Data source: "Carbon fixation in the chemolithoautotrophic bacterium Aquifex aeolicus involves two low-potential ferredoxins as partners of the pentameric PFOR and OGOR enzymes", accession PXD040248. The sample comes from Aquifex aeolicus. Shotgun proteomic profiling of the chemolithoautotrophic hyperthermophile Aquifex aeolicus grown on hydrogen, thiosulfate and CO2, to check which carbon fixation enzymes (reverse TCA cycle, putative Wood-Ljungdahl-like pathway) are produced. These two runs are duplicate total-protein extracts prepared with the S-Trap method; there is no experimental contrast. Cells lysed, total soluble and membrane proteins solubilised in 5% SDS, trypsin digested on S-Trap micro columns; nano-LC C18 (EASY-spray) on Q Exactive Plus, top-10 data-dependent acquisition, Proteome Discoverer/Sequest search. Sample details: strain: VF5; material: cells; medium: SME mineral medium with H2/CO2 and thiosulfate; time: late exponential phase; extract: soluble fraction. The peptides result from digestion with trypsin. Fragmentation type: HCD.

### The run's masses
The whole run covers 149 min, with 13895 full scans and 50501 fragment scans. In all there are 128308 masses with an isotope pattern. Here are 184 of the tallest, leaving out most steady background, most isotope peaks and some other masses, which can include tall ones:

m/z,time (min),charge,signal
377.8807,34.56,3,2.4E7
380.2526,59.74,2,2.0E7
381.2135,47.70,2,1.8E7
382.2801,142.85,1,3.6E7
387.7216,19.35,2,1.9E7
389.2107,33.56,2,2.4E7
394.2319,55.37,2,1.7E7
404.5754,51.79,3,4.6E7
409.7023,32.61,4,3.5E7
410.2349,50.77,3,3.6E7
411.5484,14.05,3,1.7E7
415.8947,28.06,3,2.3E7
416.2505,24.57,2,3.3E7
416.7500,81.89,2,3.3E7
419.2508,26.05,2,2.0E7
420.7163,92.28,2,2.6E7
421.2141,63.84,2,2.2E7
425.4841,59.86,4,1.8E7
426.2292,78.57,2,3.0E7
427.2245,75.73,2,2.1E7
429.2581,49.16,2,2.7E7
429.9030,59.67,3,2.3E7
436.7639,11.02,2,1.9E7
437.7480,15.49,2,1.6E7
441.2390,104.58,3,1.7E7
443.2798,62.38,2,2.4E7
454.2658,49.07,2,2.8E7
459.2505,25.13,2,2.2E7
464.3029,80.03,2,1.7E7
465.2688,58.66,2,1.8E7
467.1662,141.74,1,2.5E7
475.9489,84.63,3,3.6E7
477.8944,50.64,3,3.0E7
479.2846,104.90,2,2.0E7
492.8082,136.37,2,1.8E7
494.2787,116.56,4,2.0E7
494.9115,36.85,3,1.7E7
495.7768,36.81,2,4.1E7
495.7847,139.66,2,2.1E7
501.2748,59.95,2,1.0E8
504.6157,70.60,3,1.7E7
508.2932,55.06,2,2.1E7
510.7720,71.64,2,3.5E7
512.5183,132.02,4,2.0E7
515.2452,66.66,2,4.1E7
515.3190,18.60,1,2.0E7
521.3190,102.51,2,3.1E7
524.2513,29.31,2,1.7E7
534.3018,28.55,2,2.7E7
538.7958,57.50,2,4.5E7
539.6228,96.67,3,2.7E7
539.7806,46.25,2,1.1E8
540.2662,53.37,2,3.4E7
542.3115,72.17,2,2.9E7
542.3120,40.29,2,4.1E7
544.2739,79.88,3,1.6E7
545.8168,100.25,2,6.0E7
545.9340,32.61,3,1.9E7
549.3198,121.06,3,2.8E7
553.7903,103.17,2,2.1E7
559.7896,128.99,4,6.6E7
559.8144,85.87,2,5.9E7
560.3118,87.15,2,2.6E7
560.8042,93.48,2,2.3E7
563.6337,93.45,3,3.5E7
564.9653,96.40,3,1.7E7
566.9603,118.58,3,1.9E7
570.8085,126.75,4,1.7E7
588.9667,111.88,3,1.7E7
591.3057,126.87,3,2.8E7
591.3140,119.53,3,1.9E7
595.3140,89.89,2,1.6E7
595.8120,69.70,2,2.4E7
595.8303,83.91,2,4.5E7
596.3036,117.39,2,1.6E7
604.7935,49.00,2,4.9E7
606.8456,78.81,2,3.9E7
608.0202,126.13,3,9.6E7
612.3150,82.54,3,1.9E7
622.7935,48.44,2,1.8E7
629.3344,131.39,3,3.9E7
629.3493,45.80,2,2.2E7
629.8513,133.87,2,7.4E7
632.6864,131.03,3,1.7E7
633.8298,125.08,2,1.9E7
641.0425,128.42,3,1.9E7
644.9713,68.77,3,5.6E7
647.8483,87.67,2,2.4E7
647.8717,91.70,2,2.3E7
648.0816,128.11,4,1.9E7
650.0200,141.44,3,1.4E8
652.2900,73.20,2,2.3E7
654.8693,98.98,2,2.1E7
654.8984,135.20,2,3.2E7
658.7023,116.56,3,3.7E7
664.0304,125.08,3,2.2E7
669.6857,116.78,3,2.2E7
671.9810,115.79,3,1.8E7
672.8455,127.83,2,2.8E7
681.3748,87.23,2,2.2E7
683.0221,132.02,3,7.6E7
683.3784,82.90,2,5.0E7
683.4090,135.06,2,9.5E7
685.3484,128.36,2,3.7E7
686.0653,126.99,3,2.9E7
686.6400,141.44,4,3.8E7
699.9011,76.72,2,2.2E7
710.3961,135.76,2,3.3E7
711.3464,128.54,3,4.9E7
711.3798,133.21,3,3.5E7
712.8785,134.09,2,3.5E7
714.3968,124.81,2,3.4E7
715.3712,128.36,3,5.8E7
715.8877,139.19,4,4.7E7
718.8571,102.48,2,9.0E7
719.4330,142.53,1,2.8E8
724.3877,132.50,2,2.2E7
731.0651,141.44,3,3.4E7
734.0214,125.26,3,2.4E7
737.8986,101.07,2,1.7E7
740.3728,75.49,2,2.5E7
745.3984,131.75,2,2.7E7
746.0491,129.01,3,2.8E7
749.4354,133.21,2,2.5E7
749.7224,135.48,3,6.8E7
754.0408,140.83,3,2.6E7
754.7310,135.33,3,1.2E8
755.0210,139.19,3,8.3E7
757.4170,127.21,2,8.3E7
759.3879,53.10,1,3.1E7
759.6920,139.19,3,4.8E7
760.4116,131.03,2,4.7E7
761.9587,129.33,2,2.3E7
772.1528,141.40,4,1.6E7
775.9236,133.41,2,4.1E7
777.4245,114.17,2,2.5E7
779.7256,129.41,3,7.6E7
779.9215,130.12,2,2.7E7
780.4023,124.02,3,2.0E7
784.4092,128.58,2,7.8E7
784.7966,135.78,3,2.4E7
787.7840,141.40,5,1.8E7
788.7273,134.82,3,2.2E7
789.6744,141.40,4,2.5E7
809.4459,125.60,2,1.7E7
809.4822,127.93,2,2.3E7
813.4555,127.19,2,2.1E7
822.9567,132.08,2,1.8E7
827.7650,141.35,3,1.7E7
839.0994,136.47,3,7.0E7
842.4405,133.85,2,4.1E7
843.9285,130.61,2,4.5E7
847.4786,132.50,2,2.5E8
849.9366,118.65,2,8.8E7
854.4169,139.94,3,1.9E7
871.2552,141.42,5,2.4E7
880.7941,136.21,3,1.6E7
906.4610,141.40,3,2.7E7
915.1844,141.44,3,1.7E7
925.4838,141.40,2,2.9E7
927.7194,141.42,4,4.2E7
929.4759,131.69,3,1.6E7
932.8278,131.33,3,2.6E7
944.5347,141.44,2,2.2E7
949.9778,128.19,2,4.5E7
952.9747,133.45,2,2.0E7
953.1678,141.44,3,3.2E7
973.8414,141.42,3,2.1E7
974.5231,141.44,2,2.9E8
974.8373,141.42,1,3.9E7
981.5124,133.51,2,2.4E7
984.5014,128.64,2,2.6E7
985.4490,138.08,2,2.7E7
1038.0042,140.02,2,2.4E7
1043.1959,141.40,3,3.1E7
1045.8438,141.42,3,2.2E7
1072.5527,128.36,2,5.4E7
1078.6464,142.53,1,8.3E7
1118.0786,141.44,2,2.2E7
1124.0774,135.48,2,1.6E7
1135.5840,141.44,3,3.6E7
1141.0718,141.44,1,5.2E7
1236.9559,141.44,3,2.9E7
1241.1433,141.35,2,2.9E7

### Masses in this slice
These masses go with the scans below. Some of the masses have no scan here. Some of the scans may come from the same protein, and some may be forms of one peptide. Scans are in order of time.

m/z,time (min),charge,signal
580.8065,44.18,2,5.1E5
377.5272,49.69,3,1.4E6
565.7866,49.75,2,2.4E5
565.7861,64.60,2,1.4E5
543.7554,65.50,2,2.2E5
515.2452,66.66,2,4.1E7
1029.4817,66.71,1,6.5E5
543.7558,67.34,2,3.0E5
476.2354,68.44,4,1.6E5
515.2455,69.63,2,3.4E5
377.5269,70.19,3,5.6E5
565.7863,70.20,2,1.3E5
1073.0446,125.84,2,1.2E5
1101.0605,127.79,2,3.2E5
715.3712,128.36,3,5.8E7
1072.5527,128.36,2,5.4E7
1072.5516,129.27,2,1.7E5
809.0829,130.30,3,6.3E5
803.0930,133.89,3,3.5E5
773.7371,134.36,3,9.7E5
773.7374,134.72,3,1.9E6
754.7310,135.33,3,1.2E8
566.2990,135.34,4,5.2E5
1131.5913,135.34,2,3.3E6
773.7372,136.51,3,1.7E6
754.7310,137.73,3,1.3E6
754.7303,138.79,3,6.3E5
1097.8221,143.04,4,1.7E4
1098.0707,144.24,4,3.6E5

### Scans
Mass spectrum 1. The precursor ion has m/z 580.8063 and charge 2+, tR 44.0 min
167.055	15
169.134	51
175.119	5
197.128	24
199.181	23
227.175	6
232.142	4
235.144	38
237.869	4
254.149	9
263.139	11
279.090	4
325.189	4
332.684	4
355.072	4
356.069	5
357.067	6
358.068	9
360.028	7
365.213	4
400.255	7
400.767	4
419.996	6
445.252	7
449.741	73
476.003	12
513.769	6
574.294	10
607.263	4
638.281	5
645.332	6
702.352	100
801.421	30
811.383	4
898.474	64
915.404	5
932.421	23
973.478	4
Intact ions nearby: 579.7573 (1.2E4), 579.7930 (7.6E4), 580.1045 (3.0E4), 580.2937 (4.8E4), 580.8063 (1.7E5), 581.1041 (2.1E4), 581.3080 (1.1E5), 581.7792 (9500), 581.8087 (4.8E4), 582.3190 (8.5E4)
Annotated peaks: 175.119 = y1, 445.252 = y4, 574.294 = y5, 645.332 = y6, 702.352 = y7, 801.421 = y8, 898.474 = y9, 449.741 = y9^2+, 263.139 = b2, 235.144 = a2, 169.134 = VP-CO internal, 197.128 = VP internal, 254.149 = PVG internal, 325.189 = PVGA internal
Matches:
1. YVPVGAEQAAR | very high

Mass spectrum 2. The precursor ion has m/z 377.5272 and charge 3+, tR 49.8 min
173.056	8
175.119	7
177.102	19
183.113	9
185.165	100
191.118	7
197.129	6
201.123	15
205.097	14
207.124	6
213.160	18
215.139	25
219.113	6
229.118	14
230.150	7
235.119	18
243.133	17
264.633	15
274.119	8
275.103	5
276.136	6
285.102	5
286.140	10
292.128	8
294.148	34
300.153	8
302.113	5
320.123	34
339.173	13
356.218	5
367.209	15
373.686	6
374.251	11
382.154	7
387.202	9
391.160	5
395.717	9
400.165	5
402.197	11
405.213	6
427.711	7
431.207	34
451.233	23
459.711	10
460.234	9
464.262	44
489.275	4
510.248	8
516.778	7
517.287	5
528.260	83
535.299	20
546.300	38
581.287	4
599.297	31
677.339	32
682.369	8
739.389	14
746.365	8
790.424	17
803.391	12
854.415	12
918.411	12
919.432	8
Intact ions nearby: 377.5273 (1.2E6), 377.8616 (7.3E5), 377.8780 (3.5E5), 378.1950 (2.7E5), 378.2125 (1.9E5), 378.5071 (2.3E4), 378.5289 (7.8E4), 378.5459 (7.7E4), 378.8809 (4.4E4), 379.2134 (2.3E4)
Annotated peaks: 294.148 = y2, 431.207 = y3, 528.260 = y4, 264.633 = y4^2+, 599.297 = y5, 300.153 = y5^2+, 746.365 = y6, 373.686 = y6^2+, 803.391 = y7, 402.197 = y7^2+, 918.411 = y8, 459.711 = y8^2+, 213.160 = b2, 230.150 = y2-CH4SO, 276.136 = y2-H2O, 367.209 = y3-CH4SO, 464.262 = y4-CH4SO, 510.248 = y4-H2O, 535.299 = y5-CH4SO, 682.369 = y6-CH4SO, 739.389 = y7-CH4SO, 854.415 = y8-CH4SO, 427.711 = y8-CH4SO^2+, 185.165 = a2, 286.140 = LDG internal, 320.123 = DGF internal, 382.154 = PHM[Oxidation] internal, 391.160 = DGFA internal
Matches:
1. VLDGFAPHM[Oxidation]K | very high

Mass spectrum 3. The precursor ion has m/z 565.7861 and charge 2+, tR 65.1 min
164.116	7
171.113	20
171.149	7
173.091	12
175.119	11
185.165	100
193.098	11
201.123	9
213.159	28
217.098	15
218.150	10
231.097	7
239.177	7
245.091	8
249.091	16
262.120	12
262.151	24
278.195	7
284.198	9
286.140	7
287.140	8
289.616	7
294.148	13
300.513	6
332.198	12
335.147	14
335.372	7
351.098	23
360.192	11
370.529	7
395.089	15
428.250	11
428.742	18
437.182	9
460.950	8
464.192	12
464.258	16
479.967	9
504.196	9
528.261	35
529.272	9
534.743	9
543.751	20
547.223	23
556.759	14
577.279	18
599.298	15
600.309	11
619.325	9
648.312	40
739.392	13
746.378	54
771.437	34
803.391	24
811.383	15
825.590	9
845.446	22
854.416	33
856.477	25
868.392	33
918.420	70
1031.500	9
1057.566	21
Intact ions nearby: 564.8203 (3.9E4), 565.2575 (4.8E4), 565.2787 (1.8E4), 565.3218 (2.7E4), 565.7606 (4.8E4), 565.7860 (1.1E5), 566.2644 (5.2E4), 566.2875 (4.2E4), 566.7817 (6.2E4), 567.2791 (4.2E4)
The same neutral mass as scan 2, in a different charge state, but 15 min later. Recurring here: scan 2's b2, y2, y4, y5, y6, y7 and y8.
Annotated peaks: 294.148 = y2, 528.261 = y4, 599.298 = y5, 746.378 = y6, 803.391 = y7, 918.420 = y8, 1031.500 = y9, 213.159 = b2, 739.392 = y7-CH4SO, 854.416 = y8-CH4SO, 185.165 = a2, 286.140 = LDG internal
Matches:
1. VLDGFAPHM[Oxidation]K | very high
Probably mixed in: FNGYAIEC[Carbamidomethyl]R (2+), giving 175.119 = y1, 262.120 = b2, 464.192 = y3, 577.279 = y4, 648.312 = y5, 811.383 = y6

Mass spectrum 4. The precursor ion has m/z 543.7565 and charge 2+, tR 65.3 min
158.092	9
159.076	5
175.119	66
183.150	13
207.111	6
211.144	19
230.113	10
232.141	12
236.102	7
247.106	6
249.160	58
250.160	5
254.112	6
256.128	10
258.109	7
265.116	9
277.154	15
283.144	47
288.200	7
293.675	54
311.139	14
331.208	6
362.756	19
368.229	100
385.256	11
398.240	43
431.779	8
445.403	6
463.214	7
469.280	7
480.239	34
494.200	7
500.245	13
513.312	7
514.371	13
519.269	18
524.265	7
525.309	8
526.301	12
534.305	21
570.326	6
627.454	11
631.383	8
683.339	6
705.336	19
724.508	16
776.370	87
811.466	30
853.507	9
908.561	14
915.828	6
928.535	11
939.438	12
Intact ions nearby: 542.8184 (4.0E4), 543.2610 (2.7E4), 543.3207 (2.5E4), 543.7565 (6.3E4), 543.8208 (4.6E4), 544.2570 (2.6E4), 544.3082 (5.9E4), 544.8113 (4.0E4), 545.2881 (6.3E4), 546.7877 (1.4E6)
Annotated peaks: 175.119 = y1, 288.200 = y2, 519.269 = y4, 705.336 = y5, 776.370 = y6, 939.438 = y7, 311.139 = b2, 158.092 = y1-NH3, 283.144 = a2
Matches:
1. FYAE[Carbamidomethyl]AC[Carbamidomethyl]LR | high

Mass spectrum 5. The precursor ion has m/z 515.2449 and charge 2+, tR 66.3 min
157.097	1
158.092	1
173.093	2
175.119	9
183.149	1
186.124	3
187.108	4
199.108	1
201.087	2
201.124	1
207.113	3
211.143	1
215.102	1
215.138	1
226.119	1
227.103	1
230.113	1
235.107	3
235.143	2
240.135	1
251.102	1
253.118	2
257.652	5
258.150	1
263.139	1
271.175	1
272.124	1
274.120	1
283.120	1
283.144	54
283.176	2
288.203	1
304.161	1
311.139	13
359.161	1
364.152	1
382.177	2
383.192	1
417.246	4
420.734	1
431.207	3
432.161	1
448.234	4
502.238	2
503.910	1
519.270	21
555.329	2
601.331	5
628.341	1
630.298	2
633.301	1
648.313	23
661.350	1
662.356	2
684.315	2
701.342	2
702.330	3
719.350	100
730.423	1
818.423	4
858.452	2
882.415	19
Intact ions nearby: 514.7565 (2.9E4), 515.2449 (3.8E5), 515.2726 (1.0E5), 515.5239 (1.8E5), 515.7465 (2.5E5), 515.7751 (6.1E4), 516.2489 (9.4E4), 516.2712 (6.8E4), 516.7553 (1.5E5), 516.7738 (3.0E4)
Compared with scan 4, the neutral mass is about 57.02 Da lighter. Recurring here: scan 4's b2, y1, y2 and y4. Moved by the same mass: that scan's y5 to 648.313, y6 to 719.350, y7 to 882.415.
Annotated peaks: 175.119 = y1, 288.203 = y2, 448.234 = y3, 519.270 = y4, 648.313 = y5, 719.350 = y6, 882.415 = y7, 311.139 = b2, 382.177 = b3, 158.092 = y1-NH3, 271.175 = y2-NH3, 431.207 = y3-NH3, 630.298 = y5-H2O, 701.342 = y6-H2O, 702.330 = y6-NH3, 283.144 = a2, 173.093 = AE-CO internal, 201.087 = AE internal, 207.113 = YA-CO internal, 235.107 = YA internal, 272.124 = AEA internal, 274.120 = C[Carbamidomethyl]L internal, 364.152 = YAE internal
Matches:
1. FYAEAC[Carbamidomethyl]LR | very high

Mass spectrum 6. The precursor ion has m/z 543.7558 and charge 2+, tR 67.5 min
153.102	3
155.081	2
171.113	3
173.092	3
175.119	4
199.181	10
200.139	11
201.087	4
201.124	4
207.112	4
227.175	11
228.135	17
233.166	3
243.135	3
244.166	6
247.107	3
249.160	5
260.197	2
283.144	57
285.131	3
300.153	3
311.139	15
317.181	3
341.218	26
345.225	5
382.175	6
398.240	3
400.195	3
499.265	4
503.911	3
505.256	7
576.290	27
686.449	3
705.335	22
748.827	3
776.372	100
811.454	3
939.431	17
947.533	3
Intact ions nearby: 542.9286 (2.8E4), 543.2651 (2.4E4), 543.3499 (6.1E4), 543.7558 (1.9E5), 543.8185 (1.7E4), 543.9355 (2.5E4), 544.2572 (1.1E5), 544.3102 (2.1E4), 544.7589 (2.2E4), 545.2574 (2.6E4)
Annotated peaks: none made
Matches: no reliable match

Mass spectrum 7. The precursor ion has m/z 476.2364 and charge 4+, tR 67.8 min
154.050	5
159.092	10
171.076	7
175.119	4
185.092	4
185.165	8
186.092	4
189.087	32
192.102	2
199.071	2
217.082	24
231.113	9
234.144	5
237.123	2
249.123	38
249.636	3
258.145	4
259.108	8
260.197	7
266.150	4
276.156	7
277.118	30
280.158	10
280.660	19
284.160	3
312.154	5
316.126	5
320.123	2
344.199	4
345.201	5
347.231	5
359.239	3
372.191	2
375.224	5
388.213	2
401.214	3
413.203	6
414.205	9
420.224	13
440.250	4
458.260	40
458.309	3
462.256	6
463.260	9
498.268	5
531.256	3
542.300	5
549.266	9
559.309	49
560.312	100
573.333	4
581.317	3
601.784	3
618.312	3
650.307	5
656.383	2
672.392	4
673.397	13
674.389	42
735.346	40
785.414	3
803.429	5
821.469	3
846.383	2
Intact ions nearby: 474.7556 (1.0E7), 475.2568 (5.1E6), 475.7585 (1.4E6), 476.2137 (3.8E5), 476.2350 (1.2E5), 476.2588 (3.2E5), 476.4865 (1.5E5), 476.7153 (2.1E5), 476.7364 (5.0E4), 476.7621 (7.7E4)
Annotated peaks: 175.119 = y1, 401.214 = y3, 498.268 = y4, 249.636 = y4^2+, 601.784 = y9^2+, 650.307 = y10^2+, 618.312 = y10-CH4SO^2+, 185.165 = a2
Matches:
1. VLDGFAPHM[Oxidation]KEYPPER | high
Probably mixed in: EFIPSVEK (2+), giving 276.156 = y2, 277.118 = b2, 375.224 = y3, 462.256 = y4, 559.309 = y5, 672.392 = y6

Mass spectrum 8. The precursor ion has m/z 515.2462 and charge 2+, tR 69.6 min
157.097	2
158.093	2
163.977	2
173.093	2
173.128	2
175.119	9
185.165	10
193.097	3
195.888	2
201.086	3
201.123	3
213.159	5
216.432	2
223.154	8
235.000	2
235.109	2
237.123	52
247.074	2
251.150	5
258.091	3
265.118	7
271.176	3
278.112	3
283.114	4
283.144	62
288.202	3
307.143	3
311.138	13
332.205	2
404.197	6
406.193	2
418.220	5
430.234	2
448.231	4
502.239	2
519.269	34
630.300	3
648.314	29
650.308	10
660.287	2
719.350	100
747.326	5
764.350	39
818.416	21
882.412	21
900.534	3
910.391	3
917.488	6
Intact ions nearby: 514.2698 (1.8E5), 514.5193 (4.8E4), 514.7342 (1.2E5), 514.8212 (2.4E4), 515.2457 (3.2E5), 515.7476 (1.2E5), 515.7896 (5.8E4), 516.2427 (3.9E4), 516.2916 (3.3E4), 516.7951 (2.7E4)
Same precursor as scan 5, but 3 min later. Recurring here: scan 5's b2, y1, y2, y3, y4, y5, y6 and y7.
Annotated peaks: 175.119 = y1, 288.202 = y2, 448.231 = y3, 519.269 = y4, 648.314 = y5, 719.350 = y6, 882.412 = y7, 311.138 = b2, 158.093 = y1-NH3, 271.176 = y2-NH3, 502.239 = y4-NH3, 630.300 = y5-H2O, 283.144 = a2, 173.093 = AE-CO internal, 201.086 = AE internal, 235.109 = YA internal
Matches:
1. FYAEAC[Carbamidomethyl]LR | very high

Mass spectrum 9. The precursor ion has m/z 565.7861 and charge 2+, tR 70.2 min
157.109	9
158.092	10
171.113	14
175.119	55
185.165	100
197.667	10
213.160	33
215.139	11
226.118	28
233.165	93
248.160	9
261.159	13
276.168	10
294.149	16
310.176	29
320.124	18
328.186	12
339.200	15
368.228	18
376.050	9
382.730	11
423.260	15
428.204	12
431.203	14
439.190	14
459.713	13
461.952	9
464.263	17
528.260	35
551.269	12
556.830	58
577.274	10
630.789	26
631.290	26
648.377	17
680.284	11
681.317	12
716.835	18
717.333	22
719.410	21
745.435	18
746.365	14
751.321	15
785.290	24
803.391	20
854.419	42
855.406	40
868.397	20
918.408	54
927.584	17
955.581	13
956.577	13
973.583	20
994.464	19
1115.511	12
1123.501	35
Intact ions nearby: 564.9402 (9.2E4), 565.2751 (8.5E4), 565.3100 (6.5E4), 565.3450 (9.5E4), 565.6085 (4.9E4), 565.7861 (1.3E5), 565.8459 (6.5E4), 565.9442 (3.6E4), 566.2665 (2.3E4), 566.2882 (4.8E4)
Same precursor as scan 3, but 5 min later. Recurring here: that scan's b2, y2, y4, y6, y7 and y8.
Annotated peaks: 294.149 = y2, 431.203 = y3, 528.260 = y4, 746.365 = y6, 803.391 = y7, 918.408 = y8, 459.713 = y8^2+, 213.160 = b2, 328.186 = b3, 464.263 = y4-CH4SO, 854.419 = y8-CH4SO, 310.176 = b3-H2O, 185.165 = a2, 320.124 = DGF internal
Matches:
1. VLDGFAPHM[Oxidation]K | very high

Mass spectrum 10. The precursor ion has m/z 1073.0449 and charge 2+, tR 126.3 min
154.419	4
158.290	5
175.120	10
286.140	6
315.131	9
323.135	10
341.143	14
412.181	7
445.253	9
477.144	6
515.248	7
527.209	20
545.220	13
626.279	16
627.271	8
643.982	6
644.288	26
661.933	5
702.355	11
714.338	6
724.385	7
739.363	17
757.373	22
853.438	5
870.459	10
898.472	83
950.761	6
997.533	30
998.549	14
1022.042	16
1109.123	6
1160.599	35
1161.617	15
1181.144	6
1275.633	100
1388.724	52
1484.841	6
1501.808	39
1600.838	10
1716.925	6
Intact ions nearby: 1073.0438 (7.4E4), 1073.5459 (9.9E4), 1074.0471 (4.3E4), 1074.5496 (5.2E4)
Relative to scan 1, this peptide measures about 984.48 Da heavier. The peaks in common include that scan's y1, y4, y7 and y9.
Annotated peaks: 175.120 = y1, 445.253 = y4, 702.355 = y7, 898.472 = y9, 997.533 = y10, 1160.599 = y11, 1275.633 = y12, 1388.724 = y13, 1501.808 = y14, 1600.838 = y15, 545.220 = b5, 644.288 = b6, 757.373 = b7, 870.459 = b8, 341.143 = b3-H2O, 412.181 = b4-H2O, 527.209 = b5-H2O, 626.279 = b6-H2O, 627.271 = b6-NH3, 739.363 = b7-H2O, 853.438 = b8-NH3, 286.140 = ADV internal, 315.131 = QAD internal
Matches:
1. ETQADVLIN[Deamidated]YVPVGAEQAAR | very high

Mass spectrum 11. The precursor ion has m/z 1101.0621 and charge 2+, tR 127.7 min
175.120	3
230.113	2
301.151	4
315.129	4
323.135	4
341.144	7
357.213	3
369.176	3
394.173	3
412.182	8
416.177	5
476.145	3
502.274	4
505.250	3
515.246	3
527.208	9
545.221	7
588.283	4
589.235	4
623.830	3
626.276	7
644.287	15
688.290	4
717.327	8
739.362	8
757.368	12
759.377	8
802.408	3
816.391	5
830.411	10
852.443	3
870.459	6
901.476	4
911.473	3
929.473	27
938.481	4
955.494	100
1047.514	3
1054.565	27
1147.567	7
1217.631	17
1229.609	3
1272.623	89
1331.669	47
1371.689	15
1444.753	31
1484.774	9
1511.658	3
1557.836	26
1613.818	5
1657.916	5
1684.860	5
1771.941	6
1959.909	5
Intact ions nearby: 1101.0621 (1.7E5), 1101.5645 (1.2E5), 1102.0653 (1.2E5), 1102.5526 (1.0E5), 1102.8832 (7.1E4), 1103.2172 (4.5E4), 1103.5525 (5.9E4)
Annotated peaks: 175.120 = y1, 759.377 = y7, 955.494 = y9, 1054.565 = y10, 1217.631 = y11, 1331.669 = y12, 1444.753 = y13, 1557.836 = y14, 1771.941 = y16, 545.221 = b5, 644.287 = b6, 757.368 = b7, 870.459 = b8, 1147.567 = b10, 938.481 = y9-NH3, 341.144 = b3-H2O, 412.182 = b4-H2O, 527.208 = b5-H2O, 626.276 = b6-H2O, 739.362 = b7-H2O, 852.443 = b8-H2O, 1229.609 = b11-NH3, 230.113 = TQ internal, 301.151 = TQA internal, 315.129 = E[Carbamidomethyl]Q internal, 416.177 = TQAD internal
Matches:
1. ETQADVLINYVPVGAE[Carbamidomethyl]QAAR | very low

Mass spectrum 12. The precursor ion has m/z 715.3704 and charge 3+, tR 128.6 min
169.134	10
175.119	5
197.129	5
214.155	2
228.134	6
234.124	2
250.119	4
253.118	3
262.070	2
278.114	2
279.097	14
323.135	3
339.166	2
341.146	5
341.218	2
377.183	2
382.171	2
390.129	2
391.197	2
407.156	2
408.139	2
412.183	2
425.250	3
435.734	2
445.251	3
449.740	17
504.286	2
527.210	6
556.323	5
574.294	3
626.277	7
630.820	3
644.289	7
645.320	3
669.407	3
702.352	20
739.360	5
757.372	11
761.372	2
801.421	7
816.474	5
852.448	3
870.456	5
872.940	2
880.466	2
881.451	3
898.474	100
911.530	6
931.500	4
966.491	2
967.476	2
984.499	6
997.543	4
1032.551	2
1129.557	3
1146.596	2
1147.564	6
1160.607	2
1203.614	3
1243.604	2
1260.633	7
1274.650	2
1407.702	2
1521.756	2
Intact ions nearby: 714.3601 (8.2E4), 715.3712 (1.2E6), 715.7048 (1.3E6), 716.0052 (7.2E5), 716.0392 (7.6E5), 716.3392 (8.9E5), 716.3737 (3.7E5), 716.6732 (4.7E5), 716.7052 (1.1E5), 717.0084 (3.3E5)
Compared with scan 10, the neutral mass is about 0.99 Da lighter. The peaks in common include that scan's b7, b8, y1, y4, y7, y9, y10 and y11. Moved by the same mass: scan 10's y12 to 1274.650.
Annotated peaks: 175.119 = y1, 445.251 = y4, 574.294 = y5, 702.352 = y7, 801.421 = y8, 898.474 = y9, 449.740 = y9^2+, 997.543 = y10, 1160.607 = y11, 1274.650 = y12, 644.289 = b6, 757.372 = b7, 870.456 = b8, 984.499 = b9, 1147.564 = b10, 880.466 = y9-H2O, 881.451 = y9-NH3, 341.146 = b3-H2O, 412.183 = b4-H2O, 527.210 = b5-H2O, 626.277 = b6-H2O, 739.360 = b7-H2O, 852.448 = b8-H2O, 966.491 = b9-H2O, 967.476 = b9-NH3, 1129.557 = b10-H2O, 169.134 = VP-CO internal, 197.129 = VP internal, 228.134 = IN internal, 250.119 = NY-CO internal, 278.114 = NY internal, 341.218 = LIN internal, 377.183 = NYV internal, 391.197 = INY internal
Matches:
1. ETQADVLINYVPVGAEQAAR | very high

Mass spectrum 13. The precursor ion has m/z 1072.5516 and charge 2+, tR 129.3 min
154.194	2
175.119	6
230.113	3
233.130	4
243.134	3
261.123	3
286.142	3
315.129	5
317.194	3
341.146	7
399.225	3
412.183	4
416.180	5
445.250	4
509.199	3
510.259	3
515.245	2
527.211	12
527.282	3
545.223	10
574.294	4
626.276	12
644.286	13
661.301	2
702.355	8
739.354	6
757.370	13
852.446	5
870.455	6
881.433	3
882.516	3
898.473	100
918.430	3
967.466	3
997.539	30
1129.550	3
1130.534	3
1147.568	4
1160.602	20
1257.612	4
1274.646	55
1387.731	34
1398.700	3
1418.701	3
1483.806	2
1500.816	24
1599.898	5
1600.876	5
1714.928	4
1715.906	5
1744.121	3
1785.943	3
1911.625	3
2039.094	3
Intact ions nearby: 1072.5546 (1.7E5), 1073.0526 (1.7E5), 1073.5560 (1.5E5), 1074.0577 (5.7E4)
The same neutral mass as scan 12, in a different charge state. The peaks in common include that scan's y1, y4, y5, y7, y9, y10, y11 and y12.
Annotated peaks: 175.119 = y1, 317.194 = y3, 445.250 = y4, 574.294 = y5, 702.355 = y7, 898.473 = y9, 997.539 = y10, 1160.602 = y11, 1274.646 = y12, 1387.731 = y13, 1500.816 = y14, 1599.898 = y15, 1714.928 = y16, 1785.943 = y17, 545.223 = b5, 644.286 = b6, 757.370 = b7, 870.455 = b8, 1147.568 = b10, 1257.612 = y12-NH3, 1483.806 = y14-NH3, 341.146 = b3-H2O, 412.183 = b4-H2O, 527.211 = b5-H2O, 626.276 = b6-H2O, 739.354 = b7-H2O, 852.446 = b8-H2O, 967.466 = b9-NH3, 1129.550 = b10-H2O, 1130.534 = b10-NH3, 230.113 = TQ internal, 286.142 = ADV internal, 315.129 = QAD internal, 399.225 = ADVL internal, 416.180 = TQAD internal
Matches:
1. ETQADVLINYVPVGAEQAAR | very high

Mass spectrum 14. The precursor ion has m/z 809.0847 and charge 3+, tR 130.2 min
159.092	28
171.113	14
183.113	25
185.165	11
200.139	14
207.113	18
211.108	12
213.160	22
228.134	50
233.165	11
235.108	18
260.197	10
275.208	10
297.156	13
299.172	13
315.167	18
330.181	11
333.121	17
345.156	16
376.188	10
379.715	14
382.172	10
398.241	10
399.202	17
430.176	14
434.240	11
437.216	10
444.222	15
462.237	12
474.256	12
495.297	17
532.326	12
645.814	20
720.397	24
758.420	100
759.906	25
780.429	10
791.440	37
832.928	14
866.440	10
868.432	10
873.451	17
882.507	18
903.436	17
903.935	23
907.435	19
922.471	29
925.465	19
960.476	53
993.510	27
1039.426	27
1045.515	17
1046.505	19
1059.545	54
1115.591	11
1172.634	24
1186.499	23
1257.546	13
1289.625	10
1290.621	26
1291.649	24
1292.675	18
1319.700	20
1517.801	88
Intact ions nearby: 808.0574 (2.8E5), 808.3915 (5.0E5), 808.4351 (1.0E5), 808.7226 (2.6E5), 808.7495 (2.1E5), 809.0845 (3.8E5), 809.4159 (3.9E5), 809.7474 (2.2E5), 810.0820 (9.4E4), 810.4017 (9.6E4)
Annotated peaks: 275.208 = y2, 532.326 = y4, 758.420 = y6, 379.715 = y6^2+, 873.451 = y7, 960.476 = y8, 1059.545 = y9, 1172.634 = y10, 1319.700 = y11, 1517.801 = y13, 832.928 = y14^2+, 868.432 = y15^2+, 925.465 = y16^2+, 228.134 = b3, 315.167 = b4, 462.237 = b5, 907.435 = b9, 297.156 = b4-H2O, 444.222 = b5-H2O, 200.139 = a3, 434.240 = a5, 185.165 = IV-CO internal, 207.113 = SF-CO internal, 213.160 = IV internal, 235.108 = SF internal, 299.172 = INA internal, 333.121 = NAM[Oxidation] internal, 430.176 = NAM[Oxidation]P internal, 159.092 = immonium W
Matches:
1. AGVSFINAM[Oxidation]PTFIVSDPEWAKK isolated at M+1 | very high

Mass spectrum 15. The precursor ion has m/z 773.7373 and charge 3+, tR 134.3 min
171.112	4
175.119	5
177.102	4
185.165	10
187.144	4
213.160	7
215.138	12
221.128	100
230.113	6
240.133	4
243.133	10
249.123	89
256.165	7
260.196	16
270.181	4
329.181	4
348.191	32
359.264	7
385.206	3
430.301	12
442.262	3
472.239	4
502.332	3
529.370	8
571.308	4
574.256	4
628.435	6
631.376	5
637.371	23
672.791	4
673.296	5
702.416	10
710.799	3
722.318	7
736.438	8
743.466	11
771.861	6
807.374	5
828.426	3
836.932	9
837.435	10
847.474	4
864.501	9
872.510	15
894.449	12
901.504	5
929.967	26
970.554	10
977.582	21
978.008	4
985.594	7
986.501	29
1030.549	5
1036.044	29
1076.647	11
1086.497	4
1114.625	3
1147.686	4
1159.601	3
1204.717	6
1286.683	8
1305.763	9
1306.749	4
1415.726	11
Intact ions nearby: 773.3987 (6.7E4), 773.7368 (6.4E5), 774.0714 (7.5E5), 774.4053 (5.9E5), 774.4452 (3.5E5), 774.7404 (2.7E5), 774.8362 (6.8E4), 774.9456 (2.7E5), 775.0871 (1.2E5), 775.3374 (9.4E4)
Annotated peaks: 260.196 = y2, 359.264 = y3, 430.301 = y4, 529.370 = y5, 628.435 = y6, 743.466 = y7, 872.510 = y8, 985.594 = y9, 1114.625 = y10, 1286.683 = y11, 1415.726 = y12, 836.932 = y14^2+, 894.449 = y15^2+, 929.967 = y16^2+, 986.501 = y17^2+, 1036.044 = y18^2+, 249.123 = b2, 348.191 = b3, 828.426 = y14-NH3^2+, 221.128 = a2, 171.112 = VA internal, 185.165 = VL-CO internal, 213.160 = VL internal, 215.138 = EL-CO internal, 243.133 = EL internal, 270.181 = VVA internal, 385.206 = DVVA internal, 837.435 = y14^2+ 13C
Matches:
1. TFVLADEKED[Carbamidomethyl]ELEDVVAVLK | moderate
2. TFVLADEKEDE[Carbamidomethyl]LEDVVAVLK | very low

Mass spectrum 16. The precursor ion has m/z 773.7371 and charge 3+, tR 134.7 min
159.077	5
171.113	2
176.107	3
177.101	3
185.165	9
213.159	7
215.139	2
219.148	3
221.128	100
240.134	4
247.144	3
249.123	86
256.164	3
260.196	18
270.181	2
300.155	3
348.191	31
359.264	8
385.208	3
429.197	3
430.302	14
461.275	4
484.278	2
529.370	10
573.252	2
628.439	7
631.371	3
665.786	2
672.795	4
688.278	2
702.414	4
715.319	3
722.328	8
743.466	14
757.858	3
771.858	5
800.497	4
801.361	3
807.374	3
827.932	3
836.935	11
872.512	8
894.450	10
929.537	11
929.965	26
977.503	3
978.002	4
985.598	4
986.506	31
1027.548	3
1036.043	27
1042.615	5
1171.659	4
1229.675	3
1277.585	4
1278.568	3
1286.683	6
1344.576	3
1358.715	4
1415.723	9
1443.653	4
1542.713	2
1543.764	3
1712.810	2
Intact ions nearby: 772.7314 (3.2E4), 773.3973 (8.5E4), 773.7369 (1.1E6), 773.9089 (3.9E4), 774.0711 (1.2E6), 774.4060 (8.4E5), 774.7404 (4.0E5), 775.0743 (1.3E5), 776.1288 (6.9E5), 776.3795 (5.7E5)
Annotated peaks: 260.196 = y2, 359.264 = y3, 430.302 = y4, 529.370 = y5, 628.439 = y6, 743.466 = y7, 929.537 = y8, 1042.615 = y9, 1171.659 = y10, 1286.683 = y11, 1415.723 = y12, 836.935 = y14^2+, 894.450 = y15^2+, 929.965 = y16^2+, 986.506 = y17^2+, 1036.043 = y18^2+, 249.123 = b2, 348.191 = b3, 461.275 = b4, 1277.585 = b11, 827.932 = y14-H2O^2+, 977.503 = y17-H2O^2+, 978.002 = y17-NH3^2+, 221.128 = a2, 171.113 = VA internal, 185.165 = VL-CO internal, 213.159 = VL internal, 219.148 = FV-CO internal, 247.144 = FV internal, 270.181 = VVA internal, 300.155 = LE[Carbamidomethyl] internal, 385.208 = DVVA internal, 429.197 = ELE[Carbamidomethyl] internal
Matches:
1. TFVLADEKEDELE[Carbamidomethyl]DVVAVLK | low
2. TFVLADEKEDELED[Carbamidomethyl]VVAVLK | very low

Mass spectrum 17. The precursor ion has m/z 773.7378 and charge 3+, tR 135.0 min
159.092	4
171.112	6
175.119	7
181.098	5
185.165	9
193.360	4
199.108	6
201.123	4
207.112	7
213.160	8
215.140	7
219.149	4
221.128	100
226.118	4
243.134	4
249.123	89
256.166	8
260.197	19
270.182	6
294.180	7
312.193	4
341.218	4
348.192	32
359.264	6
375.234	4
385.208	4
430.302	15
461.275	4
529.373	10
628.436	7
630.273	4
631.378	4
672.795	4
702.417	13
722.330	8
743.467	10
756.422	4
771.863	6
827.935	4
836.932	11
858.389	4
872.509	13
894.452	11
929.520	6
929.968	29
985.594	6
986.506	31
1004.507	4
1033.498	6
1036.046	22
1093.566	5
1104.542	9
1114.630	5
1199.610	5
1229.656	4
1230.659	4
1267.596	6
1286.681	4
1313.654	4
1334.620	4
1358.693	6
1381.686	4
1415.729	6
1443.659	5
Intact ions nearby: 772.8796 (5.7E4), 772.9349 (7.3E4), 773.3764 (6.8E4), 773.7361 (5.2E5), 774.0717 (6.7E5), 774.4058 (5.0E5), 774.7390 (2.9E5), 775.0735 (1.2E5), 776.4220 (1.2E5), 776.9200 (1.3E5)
Annotated peaks: 260.197 = y2, 359.264 = y3, 430.302 = y4, 529.373 = y5, 628.436 = y6, 743.467 = y7, 872.509 = y8, 985.594 = y9, 1114.630 = y10, 1286.681 = y11, 1415.729 = y12, 836.932 = y14^2+, 894.452 = y15^2+, 929.968 = y16^2+, 986.506 = y17^2+, 1036.046 = y18^2+, 249.123 = b2, 348.192 = b3, 461.275 = b4, 1334.620 = b11, 827.935 = y14-H2O^2+, 221.128 = a2, 171.112 = VA internal, 185.165 = VL-CO internal, 213.160 = VL internal, 215.140 = EL-CO internal, 243.134 = EL internal, 270.182 = VVA internal, 385.208 = DVVA internal
Matches:
1. TFVLADEKED[Carbamidomethyl]ELEDVVAVLK | low
2. TFVLADEKE[Carbamidomethyl]DELEDVVAVLK | very low
3. TFVLADE[Carbamidomethyl]KEDELEDVVAVLK | very low

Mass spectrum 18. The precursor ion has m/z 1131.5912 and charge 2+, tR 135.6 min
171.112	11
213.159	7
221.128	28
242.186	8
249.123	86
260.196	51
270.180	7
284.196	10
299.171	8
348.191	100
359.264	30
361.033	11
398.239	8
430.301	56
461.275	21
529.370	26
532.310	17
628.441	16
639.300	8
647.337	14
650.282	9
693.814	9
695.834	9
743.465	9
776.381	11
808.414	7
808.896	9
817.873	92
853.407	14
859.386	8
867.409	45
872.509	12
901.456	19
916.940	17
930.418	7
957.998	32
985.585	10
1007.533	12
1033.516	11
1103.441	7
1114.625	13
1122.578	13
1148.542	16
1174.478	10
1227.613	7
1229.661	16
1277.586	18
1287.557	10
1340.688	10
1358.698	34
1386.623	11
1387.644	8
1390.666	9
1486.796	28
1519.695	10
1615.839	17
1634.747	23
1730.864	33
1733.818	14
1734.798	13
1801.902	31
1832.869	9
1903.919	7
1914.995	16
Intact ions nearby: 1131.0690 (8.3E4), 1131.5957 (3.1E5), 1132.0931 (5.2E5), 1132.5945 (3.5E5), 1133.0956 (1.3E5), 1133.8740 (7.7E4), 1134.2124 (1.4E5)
Annotated peaks: 260.196 = y2, 359.264 = y3, 430.301 = y4, 529.370 = y5, 628.441 = y6, 743.465 = y7, 872.509 = y8, 985.585 = y9, 1114.625 = y10, 1229.661 = y11, 1358.698 = y12, 1486.796 = y13, 1615.839 = y14, 808.414 = y14^2+, 1730.864 = y15, 1801.902 = y16, 901.456 = y16^2+, 1914.995 = y17, 957.998 = y17^2+, 1007.533 = y18^2+, 249.123 = b2, 348.191 = b3, 461.275 = b4, 532.310 = b5, 647.337 = b6, 776.381 = b7, 1033.516 = b9, 1148.542 = b10, 1277.586 = b11, 639.300 = b11^2+, 1390.666 = b12, 695.834 = b12^2+, 1634.747 = b14, 817.873 = b14^2+, 1733.818 = b15, 867.409 = b15^2+, 1832.869 = b16, 916.940 = b16^2+, 1903.919 = b17, 242.186 = y2-H2O, 1340.688 = y12-H2O, 221.128 = a2, 1122.578 = p-H2O^2+, 171.112 = VA internal, 213.159 = VL internal, 270.180 = VVA internal, 284.196 = VLA internal
Matches:
1. TFVLADEKEDELEDVVAVLK | very high

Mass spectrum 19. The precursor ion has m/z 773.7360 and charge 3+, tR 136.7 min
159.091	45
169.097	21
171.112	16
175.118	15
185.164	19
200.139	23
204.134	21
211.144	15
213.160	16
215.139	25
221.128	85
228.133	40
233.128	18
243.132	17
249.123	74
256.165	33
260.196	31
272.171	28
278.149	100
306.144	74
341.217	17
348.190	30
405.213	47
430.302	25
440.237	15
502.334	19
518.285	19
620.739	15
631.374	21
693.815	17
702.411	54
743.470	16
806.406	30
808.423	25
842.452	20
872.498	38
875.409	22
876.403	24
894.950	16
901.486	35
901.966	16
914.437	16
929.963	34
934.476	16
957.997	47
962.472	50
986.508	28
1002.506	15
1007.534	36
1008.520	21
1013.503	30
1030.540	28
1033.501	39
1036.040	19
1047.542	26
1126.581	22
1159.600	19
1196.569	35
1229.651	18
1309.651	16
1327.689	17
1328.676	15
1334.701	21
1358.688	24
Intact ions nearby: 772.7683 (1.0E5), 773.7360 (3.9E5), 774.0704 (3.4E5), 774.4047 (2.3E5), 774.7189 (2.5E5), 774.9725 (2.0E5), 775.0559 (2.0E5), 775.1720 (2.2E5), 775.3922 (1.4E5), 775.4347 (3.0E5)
Annotated peaks: 260.196 = y2, 430.302 = y4, 743.470 = y7, 872.498 = y8, 1229.651 = y11, 1358.688 = y12, 808.423 = y14^2+, 929.963 = y16^2+, 986.508 = y17^2+, 1036.040 = y18^2+, 249.123 = b2, 348.190 = b3, 221.128 = a2
Matches:
1. TFVLAD[Carbamidomethyl]EKEDELEDVVAVLK | very low
2. [Carbamidomethyl]-TFVLADEKEDELEDVVAVLK | very low

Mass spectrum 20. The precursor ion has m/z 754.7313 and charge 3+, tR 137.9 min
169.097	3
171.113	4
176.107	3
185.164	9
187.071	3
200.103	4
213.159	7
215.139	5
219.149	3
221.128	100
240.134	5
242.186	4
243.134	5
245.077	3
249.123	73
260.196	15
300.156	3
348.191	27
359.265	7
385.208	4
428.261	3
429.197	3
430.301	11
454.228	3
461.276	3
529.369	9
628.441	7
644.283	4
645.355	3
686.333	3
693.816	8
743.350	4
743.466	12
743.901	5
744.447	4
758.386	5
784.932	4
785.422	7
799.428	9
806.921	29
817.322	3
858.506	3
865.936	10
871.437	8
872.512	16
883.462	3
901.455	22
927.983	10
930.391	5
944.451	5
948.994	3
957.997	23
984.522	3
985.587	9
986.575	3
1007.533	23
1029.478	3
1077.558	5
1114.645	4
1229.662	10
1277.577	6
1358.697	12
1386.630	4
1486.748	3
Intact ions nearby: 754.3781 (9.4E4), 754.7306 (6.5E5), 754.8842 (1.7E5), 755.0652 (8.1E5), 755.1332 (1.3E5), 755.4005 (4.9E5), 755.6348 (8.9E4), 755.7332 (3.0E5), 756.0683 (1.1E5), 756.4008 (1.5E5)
The same neutral mass as scan 18, at another charge, but 2 min later. The peaks in common include that scan's y7, y8, y9, y11, y12, y16^2+, y17^2+ and y18^2+.
Annotated peaks: 260.196 = y2, 359.265 = y3, 430.301 = y4, 529.369 = y5, 628.441 = y6, 743.466 = y7, 872.512 = y8, 985.587 = y9, 1229.662 = y11, 1358.697 = y12, 743.901 = y13^2+, 865.936 = y15^2+, 901.455 = y16^2+, 957.997 = y17^2+, 1007.533 = y18^2+, 249.123 = b2, 348.191 = b3, 461.276 = b4, 1277.577 = b11, 242.186 = y2-H2O, 948.994 = y17-H2O^2+, 221.128 = a2, 171.113 = VA internal, 185.164 = VL-CO internal, 187.071 = AD internal, 213.159 = VL internal, 215.139 = EL-CO internal, 243.134 = EL internal, 245.077 = DE internal, 300.156 = LAD internal, 385.208 = DVVA internal, 429.197 = LADE internal
Matches:
1. TFVLADEKEDELEDVVAVLK | very high

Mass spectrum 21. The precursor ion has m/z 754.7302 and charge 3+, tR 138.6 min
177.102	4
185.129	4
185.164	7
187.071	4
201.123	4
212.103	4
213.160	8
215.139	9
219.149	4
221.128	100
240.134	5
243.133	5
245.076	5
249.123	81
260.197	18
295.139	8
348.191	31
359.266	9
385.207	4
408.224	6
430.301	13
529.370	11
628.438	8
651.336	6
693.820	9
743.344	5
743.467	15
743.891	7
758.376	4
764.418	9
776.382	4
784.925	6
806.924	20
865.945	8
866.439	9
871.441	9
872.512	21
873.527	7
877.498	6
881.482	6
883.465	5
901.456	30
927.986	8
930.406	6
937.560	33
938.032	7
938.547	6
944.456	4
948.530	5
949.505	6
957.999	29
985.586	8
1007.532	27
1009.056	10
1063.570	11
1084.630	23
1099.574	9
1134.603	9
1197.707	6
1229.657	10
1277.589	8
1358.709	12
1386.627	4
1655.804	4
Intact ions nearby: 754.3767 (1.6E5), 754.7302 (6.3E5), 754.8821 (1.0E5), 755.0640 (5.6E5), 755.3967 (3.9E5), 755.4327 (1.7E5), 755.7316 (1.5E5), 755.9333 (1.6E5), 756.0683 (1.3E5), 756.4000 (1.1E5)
The same neutral mass as scan 18, in a different charge state, but 3 min later. The peaks in common include that scan's y7, y8, y9, y11, y12, y16^2+, y17^2+ and y18^2+.
Annotated peaks: 260.197 = y2, 359.266 = y3, 430.301 = y4, 529.370 = y5, 628.438 = y6, 743.467 = y7, 872.512 = y8, 985.586 = y9, 1229.657 = y11, 1358.709 = y12, 865.945 = y15^2+, 901.456 = y16^2+, 957.999 = y17^2+, 1007.532 = y18^2+, 249.123 = b2, 348.191 = b3, 776.382 = b7, 1277.589 = b11, 758.376 = b7-H2O, 221.128 = a2, 185.129 = LA internal, 185.164 = VL-CO internal, 187.071 = AD internal, 213.160 = VL internal, 215.139 = EL-CO internal, 243.133 = EL internal, 245.076 = DE internal, 385.207 = DVVA internal, 866.439 = y15^2+ 13C
Matches:
1. TFVLADEKEDELEDVVAVLK | very high

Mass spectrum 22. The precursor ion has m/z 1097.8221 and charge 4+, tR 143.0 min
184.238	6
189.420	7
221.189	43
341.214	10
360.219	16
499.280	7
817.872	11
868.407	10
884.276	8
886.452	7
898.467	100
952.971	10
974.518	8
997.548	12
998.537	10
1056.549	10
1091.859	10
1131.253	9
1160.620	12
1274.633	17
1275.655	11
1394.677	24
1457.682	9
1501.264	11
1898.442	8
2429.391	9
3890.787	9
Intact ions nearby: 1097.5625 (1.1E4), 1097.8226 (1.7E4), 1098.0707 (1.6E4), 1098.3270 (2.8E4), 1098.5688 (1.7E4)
Annotated peaks: 898.467 = y9, 997.548 = y10, 499.280 = y10^2+, 1160.620 = y11, 1274.633 = y12, 817.872 = b14^2+, 1394.677 = b25^2+, 886.452 = b8-H2O
Matches:
1. TFVLADEKEDELEDVVAVLKETQADVLINYVPVGAEQAAR isolated at M+1 | low

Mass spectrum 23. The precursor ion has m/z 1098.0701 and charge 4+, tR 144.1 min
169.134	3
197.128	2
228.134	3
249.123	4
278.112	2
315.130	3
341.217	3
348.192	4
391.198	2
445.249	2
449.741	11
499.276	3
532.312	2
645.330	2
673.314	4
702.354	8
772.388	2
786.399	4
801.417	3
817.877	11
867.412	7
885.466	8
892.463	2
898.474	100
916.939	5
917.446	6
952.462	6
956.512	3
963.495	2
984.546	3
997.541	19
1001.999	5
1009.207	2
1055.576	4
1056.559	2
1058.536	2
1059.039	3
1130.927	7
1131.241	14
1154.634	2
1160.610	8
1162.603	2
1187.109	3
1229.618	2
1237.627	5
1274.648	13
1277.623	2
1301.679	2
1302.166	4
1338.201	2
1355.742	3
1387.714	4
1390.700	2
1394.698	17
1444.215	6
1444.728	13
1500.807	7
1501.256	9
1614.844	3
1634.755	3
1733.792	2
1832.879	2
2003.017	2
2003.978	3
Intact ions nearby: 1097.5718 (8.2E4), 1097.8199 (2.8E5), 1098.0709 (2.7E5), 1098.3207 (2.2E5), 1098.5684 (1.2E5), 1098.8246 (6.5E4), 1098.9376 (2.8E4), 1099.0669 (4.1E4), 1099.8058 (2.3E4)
Annotated peaks: 445.249 = y4, 645.330 = y6, 702.354 = y7, 801.417 = y8, 898.474 = y9, 449.741 = y9^2+, 997.541 = y10, 499.276 = y10^2+, 1160.610 = y11, 1274.648 = y12, 1387.714 = y13, 1500.807 = y14, 249.123 = b2, 348.192 = b3, 532.312 = b5, 1634.755 = b14, 817.877 = b14^2+, 1733.792 = b15, 867.412 = b15^2+, 1832.879 = b16, 916.939 = b16^2+, 952.462 = b17^2+, 2003.017 = b18, 1001.999 = b18^2+, 1058.536 = b19^2+, 1187.109 = b21^2+, 1237.627 = b22^2+, 1301.679 = b23^2+, 1394.698 = b25^2+, 1444.215 = b26^2+, 1130.927 = b30^3+, 169.134 = VP-CO internal, 197.128 = VP internal, 228.134 = IN internal, 278.112 = NY internal, 315.130 = QAD internal, 341.217 = LIN internal, 391.198 = INY internal, 917.446 = b16^2+ 13C, 1059.039 = b19^2+ 13C, 1444.728 = b26^2+ 13C
Matches:
1. TFVLADEKEDELEDVVAVLKETQADVLINYVPVGAEQAAR isolated at M+2 | high

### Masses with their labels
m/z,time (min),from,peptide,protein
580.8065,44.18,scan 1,YVPVGAEQAAR,Myo-inositol-1-phosphate synthase GAPDH-like domain-containing protein (O67641)
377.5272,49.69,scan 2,VLDGFAPHM[Oxidation]K,Myo-inositol-1-phosphate synthase GAPDH-like domain-containing protein (O67641)
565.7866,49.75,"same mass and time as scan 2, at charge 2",VLDGFAPHM[Oxidation]K,Myo-inositol-1-phosphate synthase GAPDH-like domain-containing protein (O67641)
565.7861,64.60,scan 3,VLDGFAPHM[Oxidation]K,Myo-inositol-1-phosphate synthase GAPDH-like domain-containing protein (O67641)
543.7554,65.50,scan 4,FYAE[Carbamidomethyl]AC[Carbamidomethyl]LR,Myo-inositol-1-phosphate synthase GAPDH-like domain-containing protein (O67641)
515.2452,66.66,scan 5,FYAEAC[Carbamidomethyl]LR,Myo-inositol-1-phosphate synthase GAPDH-like domain-containing protein (O67641)
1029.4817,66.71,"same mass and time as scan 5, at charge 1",FYAEAC[Carbamidomethyl]LR,Myo-inositol-1-phosphate synthase GAPDH-like domain-containing protein (O67641)
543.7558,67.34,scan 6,unknown,-
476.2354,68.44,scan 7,VLDGFAPHM[Oxidation]KEYPPER,Myo-inositol-1-phosphate synthase GAPDH-like domain-containing protein (O67641)
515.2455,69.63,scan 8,FYAEAC[Carbamidomethyl]LR,Myo-inositol-1-phosphate synthase GAPDH-like domain-containing protein (O67641)
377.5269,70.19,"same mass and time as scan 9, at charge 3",VLDGFAPHM[Oxidation]K,Myo-inositol-1-phosphate synthase GAPDH-like domain-containing protein (O67641)
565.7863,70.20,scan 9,VLDGFAPHM[Oxidation]K,Myo-inositol-1-phosphate synthase GAPDH-like domain-containing protein (O67641)
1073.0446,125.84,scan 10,ETQADVLIN[Deamidated]YVPVGAEQAAR,Myo-inositol-1-phosphate synthase GAPDH-like domain-containing protein (O67641)
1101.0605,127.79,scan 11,ETQADVLINYVPVGAE[Carbamidomethyl]QAAR (only a guess),"Myo-inositol-1-phosphate synthase GAPDH-like domain-containing protein (O67641), if the peptide is right"
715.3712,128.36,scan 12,ETQADVLINYVPVGAEQAAR,Myo-inositol-1-phosphate synthase GAPDH-like domain-containing protein (O67641)
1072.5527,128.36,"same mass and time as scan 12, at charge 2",ETQADVLINYVPVGAEQAAR,Myo-inositol-1-phosphate synthase GAPDH-like domain-containing protein (O67641)
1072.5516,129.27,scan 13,ETQADVLINYVPVGAEQAAR,Myo-inositol-1-phosphate synthase GAPDH-like domain-containing protein (O67641)
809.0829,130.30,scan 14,AGVSFINAM[Oxidation]PTFIVSDPEWAKK isolated at M+1,Myo-inositol-1-phosphate synthase GAPDH-like domain-containing protein (O67641)
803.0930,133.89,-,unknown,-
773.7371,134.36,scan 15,TFVLADEKED[Carbamidomethyl]ELEDVVAVLK (site uncertain),Myo-inositol-1-phosphate synthase GAPDH-like domain-containing protein (O67641)
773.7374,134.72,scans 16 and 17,TFVLADEKEDELE[Carbamidomethyl]DVVAVLK (uncertain),"Myo-inositol-1-phosphate synthase GAPDH-like domain-containing protein (O67641), if the peptide is right"
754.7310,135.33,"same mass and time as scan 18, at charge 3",TFVLADEKEDELEDVVAVLK,Myo-inositol-1-phosphate synthase GAPDH-like domain-containing protein (O67641)
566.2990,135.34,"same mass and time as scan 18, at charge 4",TFVLADEKEDELEDVVAVLK,Myo-inositol-1-phosphate synthase GAPDH-like domain-containing protein (O67641)
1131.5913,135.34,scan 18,TFVLADEKEDELEDVVAVLK,Myo-inositol-1-phosphate synthase GAPDH-like domain-containing protein (O67641)
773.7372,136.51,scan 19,TFVLAD[Carbamidomethyl]EKEDELEDVVAVLK (only a guess),"Myo-inositol-1-phosphate synthase GAPDH-like domain-containing protein (O67641), if the peptide is right"
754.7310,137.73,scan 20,TFVLADEKEDELEDVVAVLK,Myo-inositol-1-phosphate synthase GAPDH-like domain-containing protein (O67641)
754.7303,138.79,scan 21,TFVLADEKEDELEDVVAVLK,Myo-inositol-1-phosphate synthase GAPDH-like domain-containing protein (O67641)
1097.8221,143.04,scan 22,TFVLADEKEDELEDVVAVLKETQADVLINYVPVGAEQAAR isolated at M+1 (uncertain),"Myo-inositol-1-phosphate synthase GAPDH-like domain-containing protein (O67641), if the peptide is right"
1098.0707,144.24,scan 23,TFVLADEKEDELEDVVAVLKETQADVLINYVPVGAEQAAR isolated at M+2,Myo-inositol-1-phosphate synthase GAPDH-like domain-containing protein (O67641)

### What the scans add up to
- Scans 1, 2, 3, 4, 5, 7, 8, 9, 10, 12, 13, 14, 15, 18, 20, 21 and 23: 8 peptides of Myo-inositol-1-phosphate synthase GAPDH-like domain-containing protein (aq_1763, O67641). These scans cover residues 93-178 of its 364 residues. Scans 11, 16, 17, 19 and 22 may belong here too.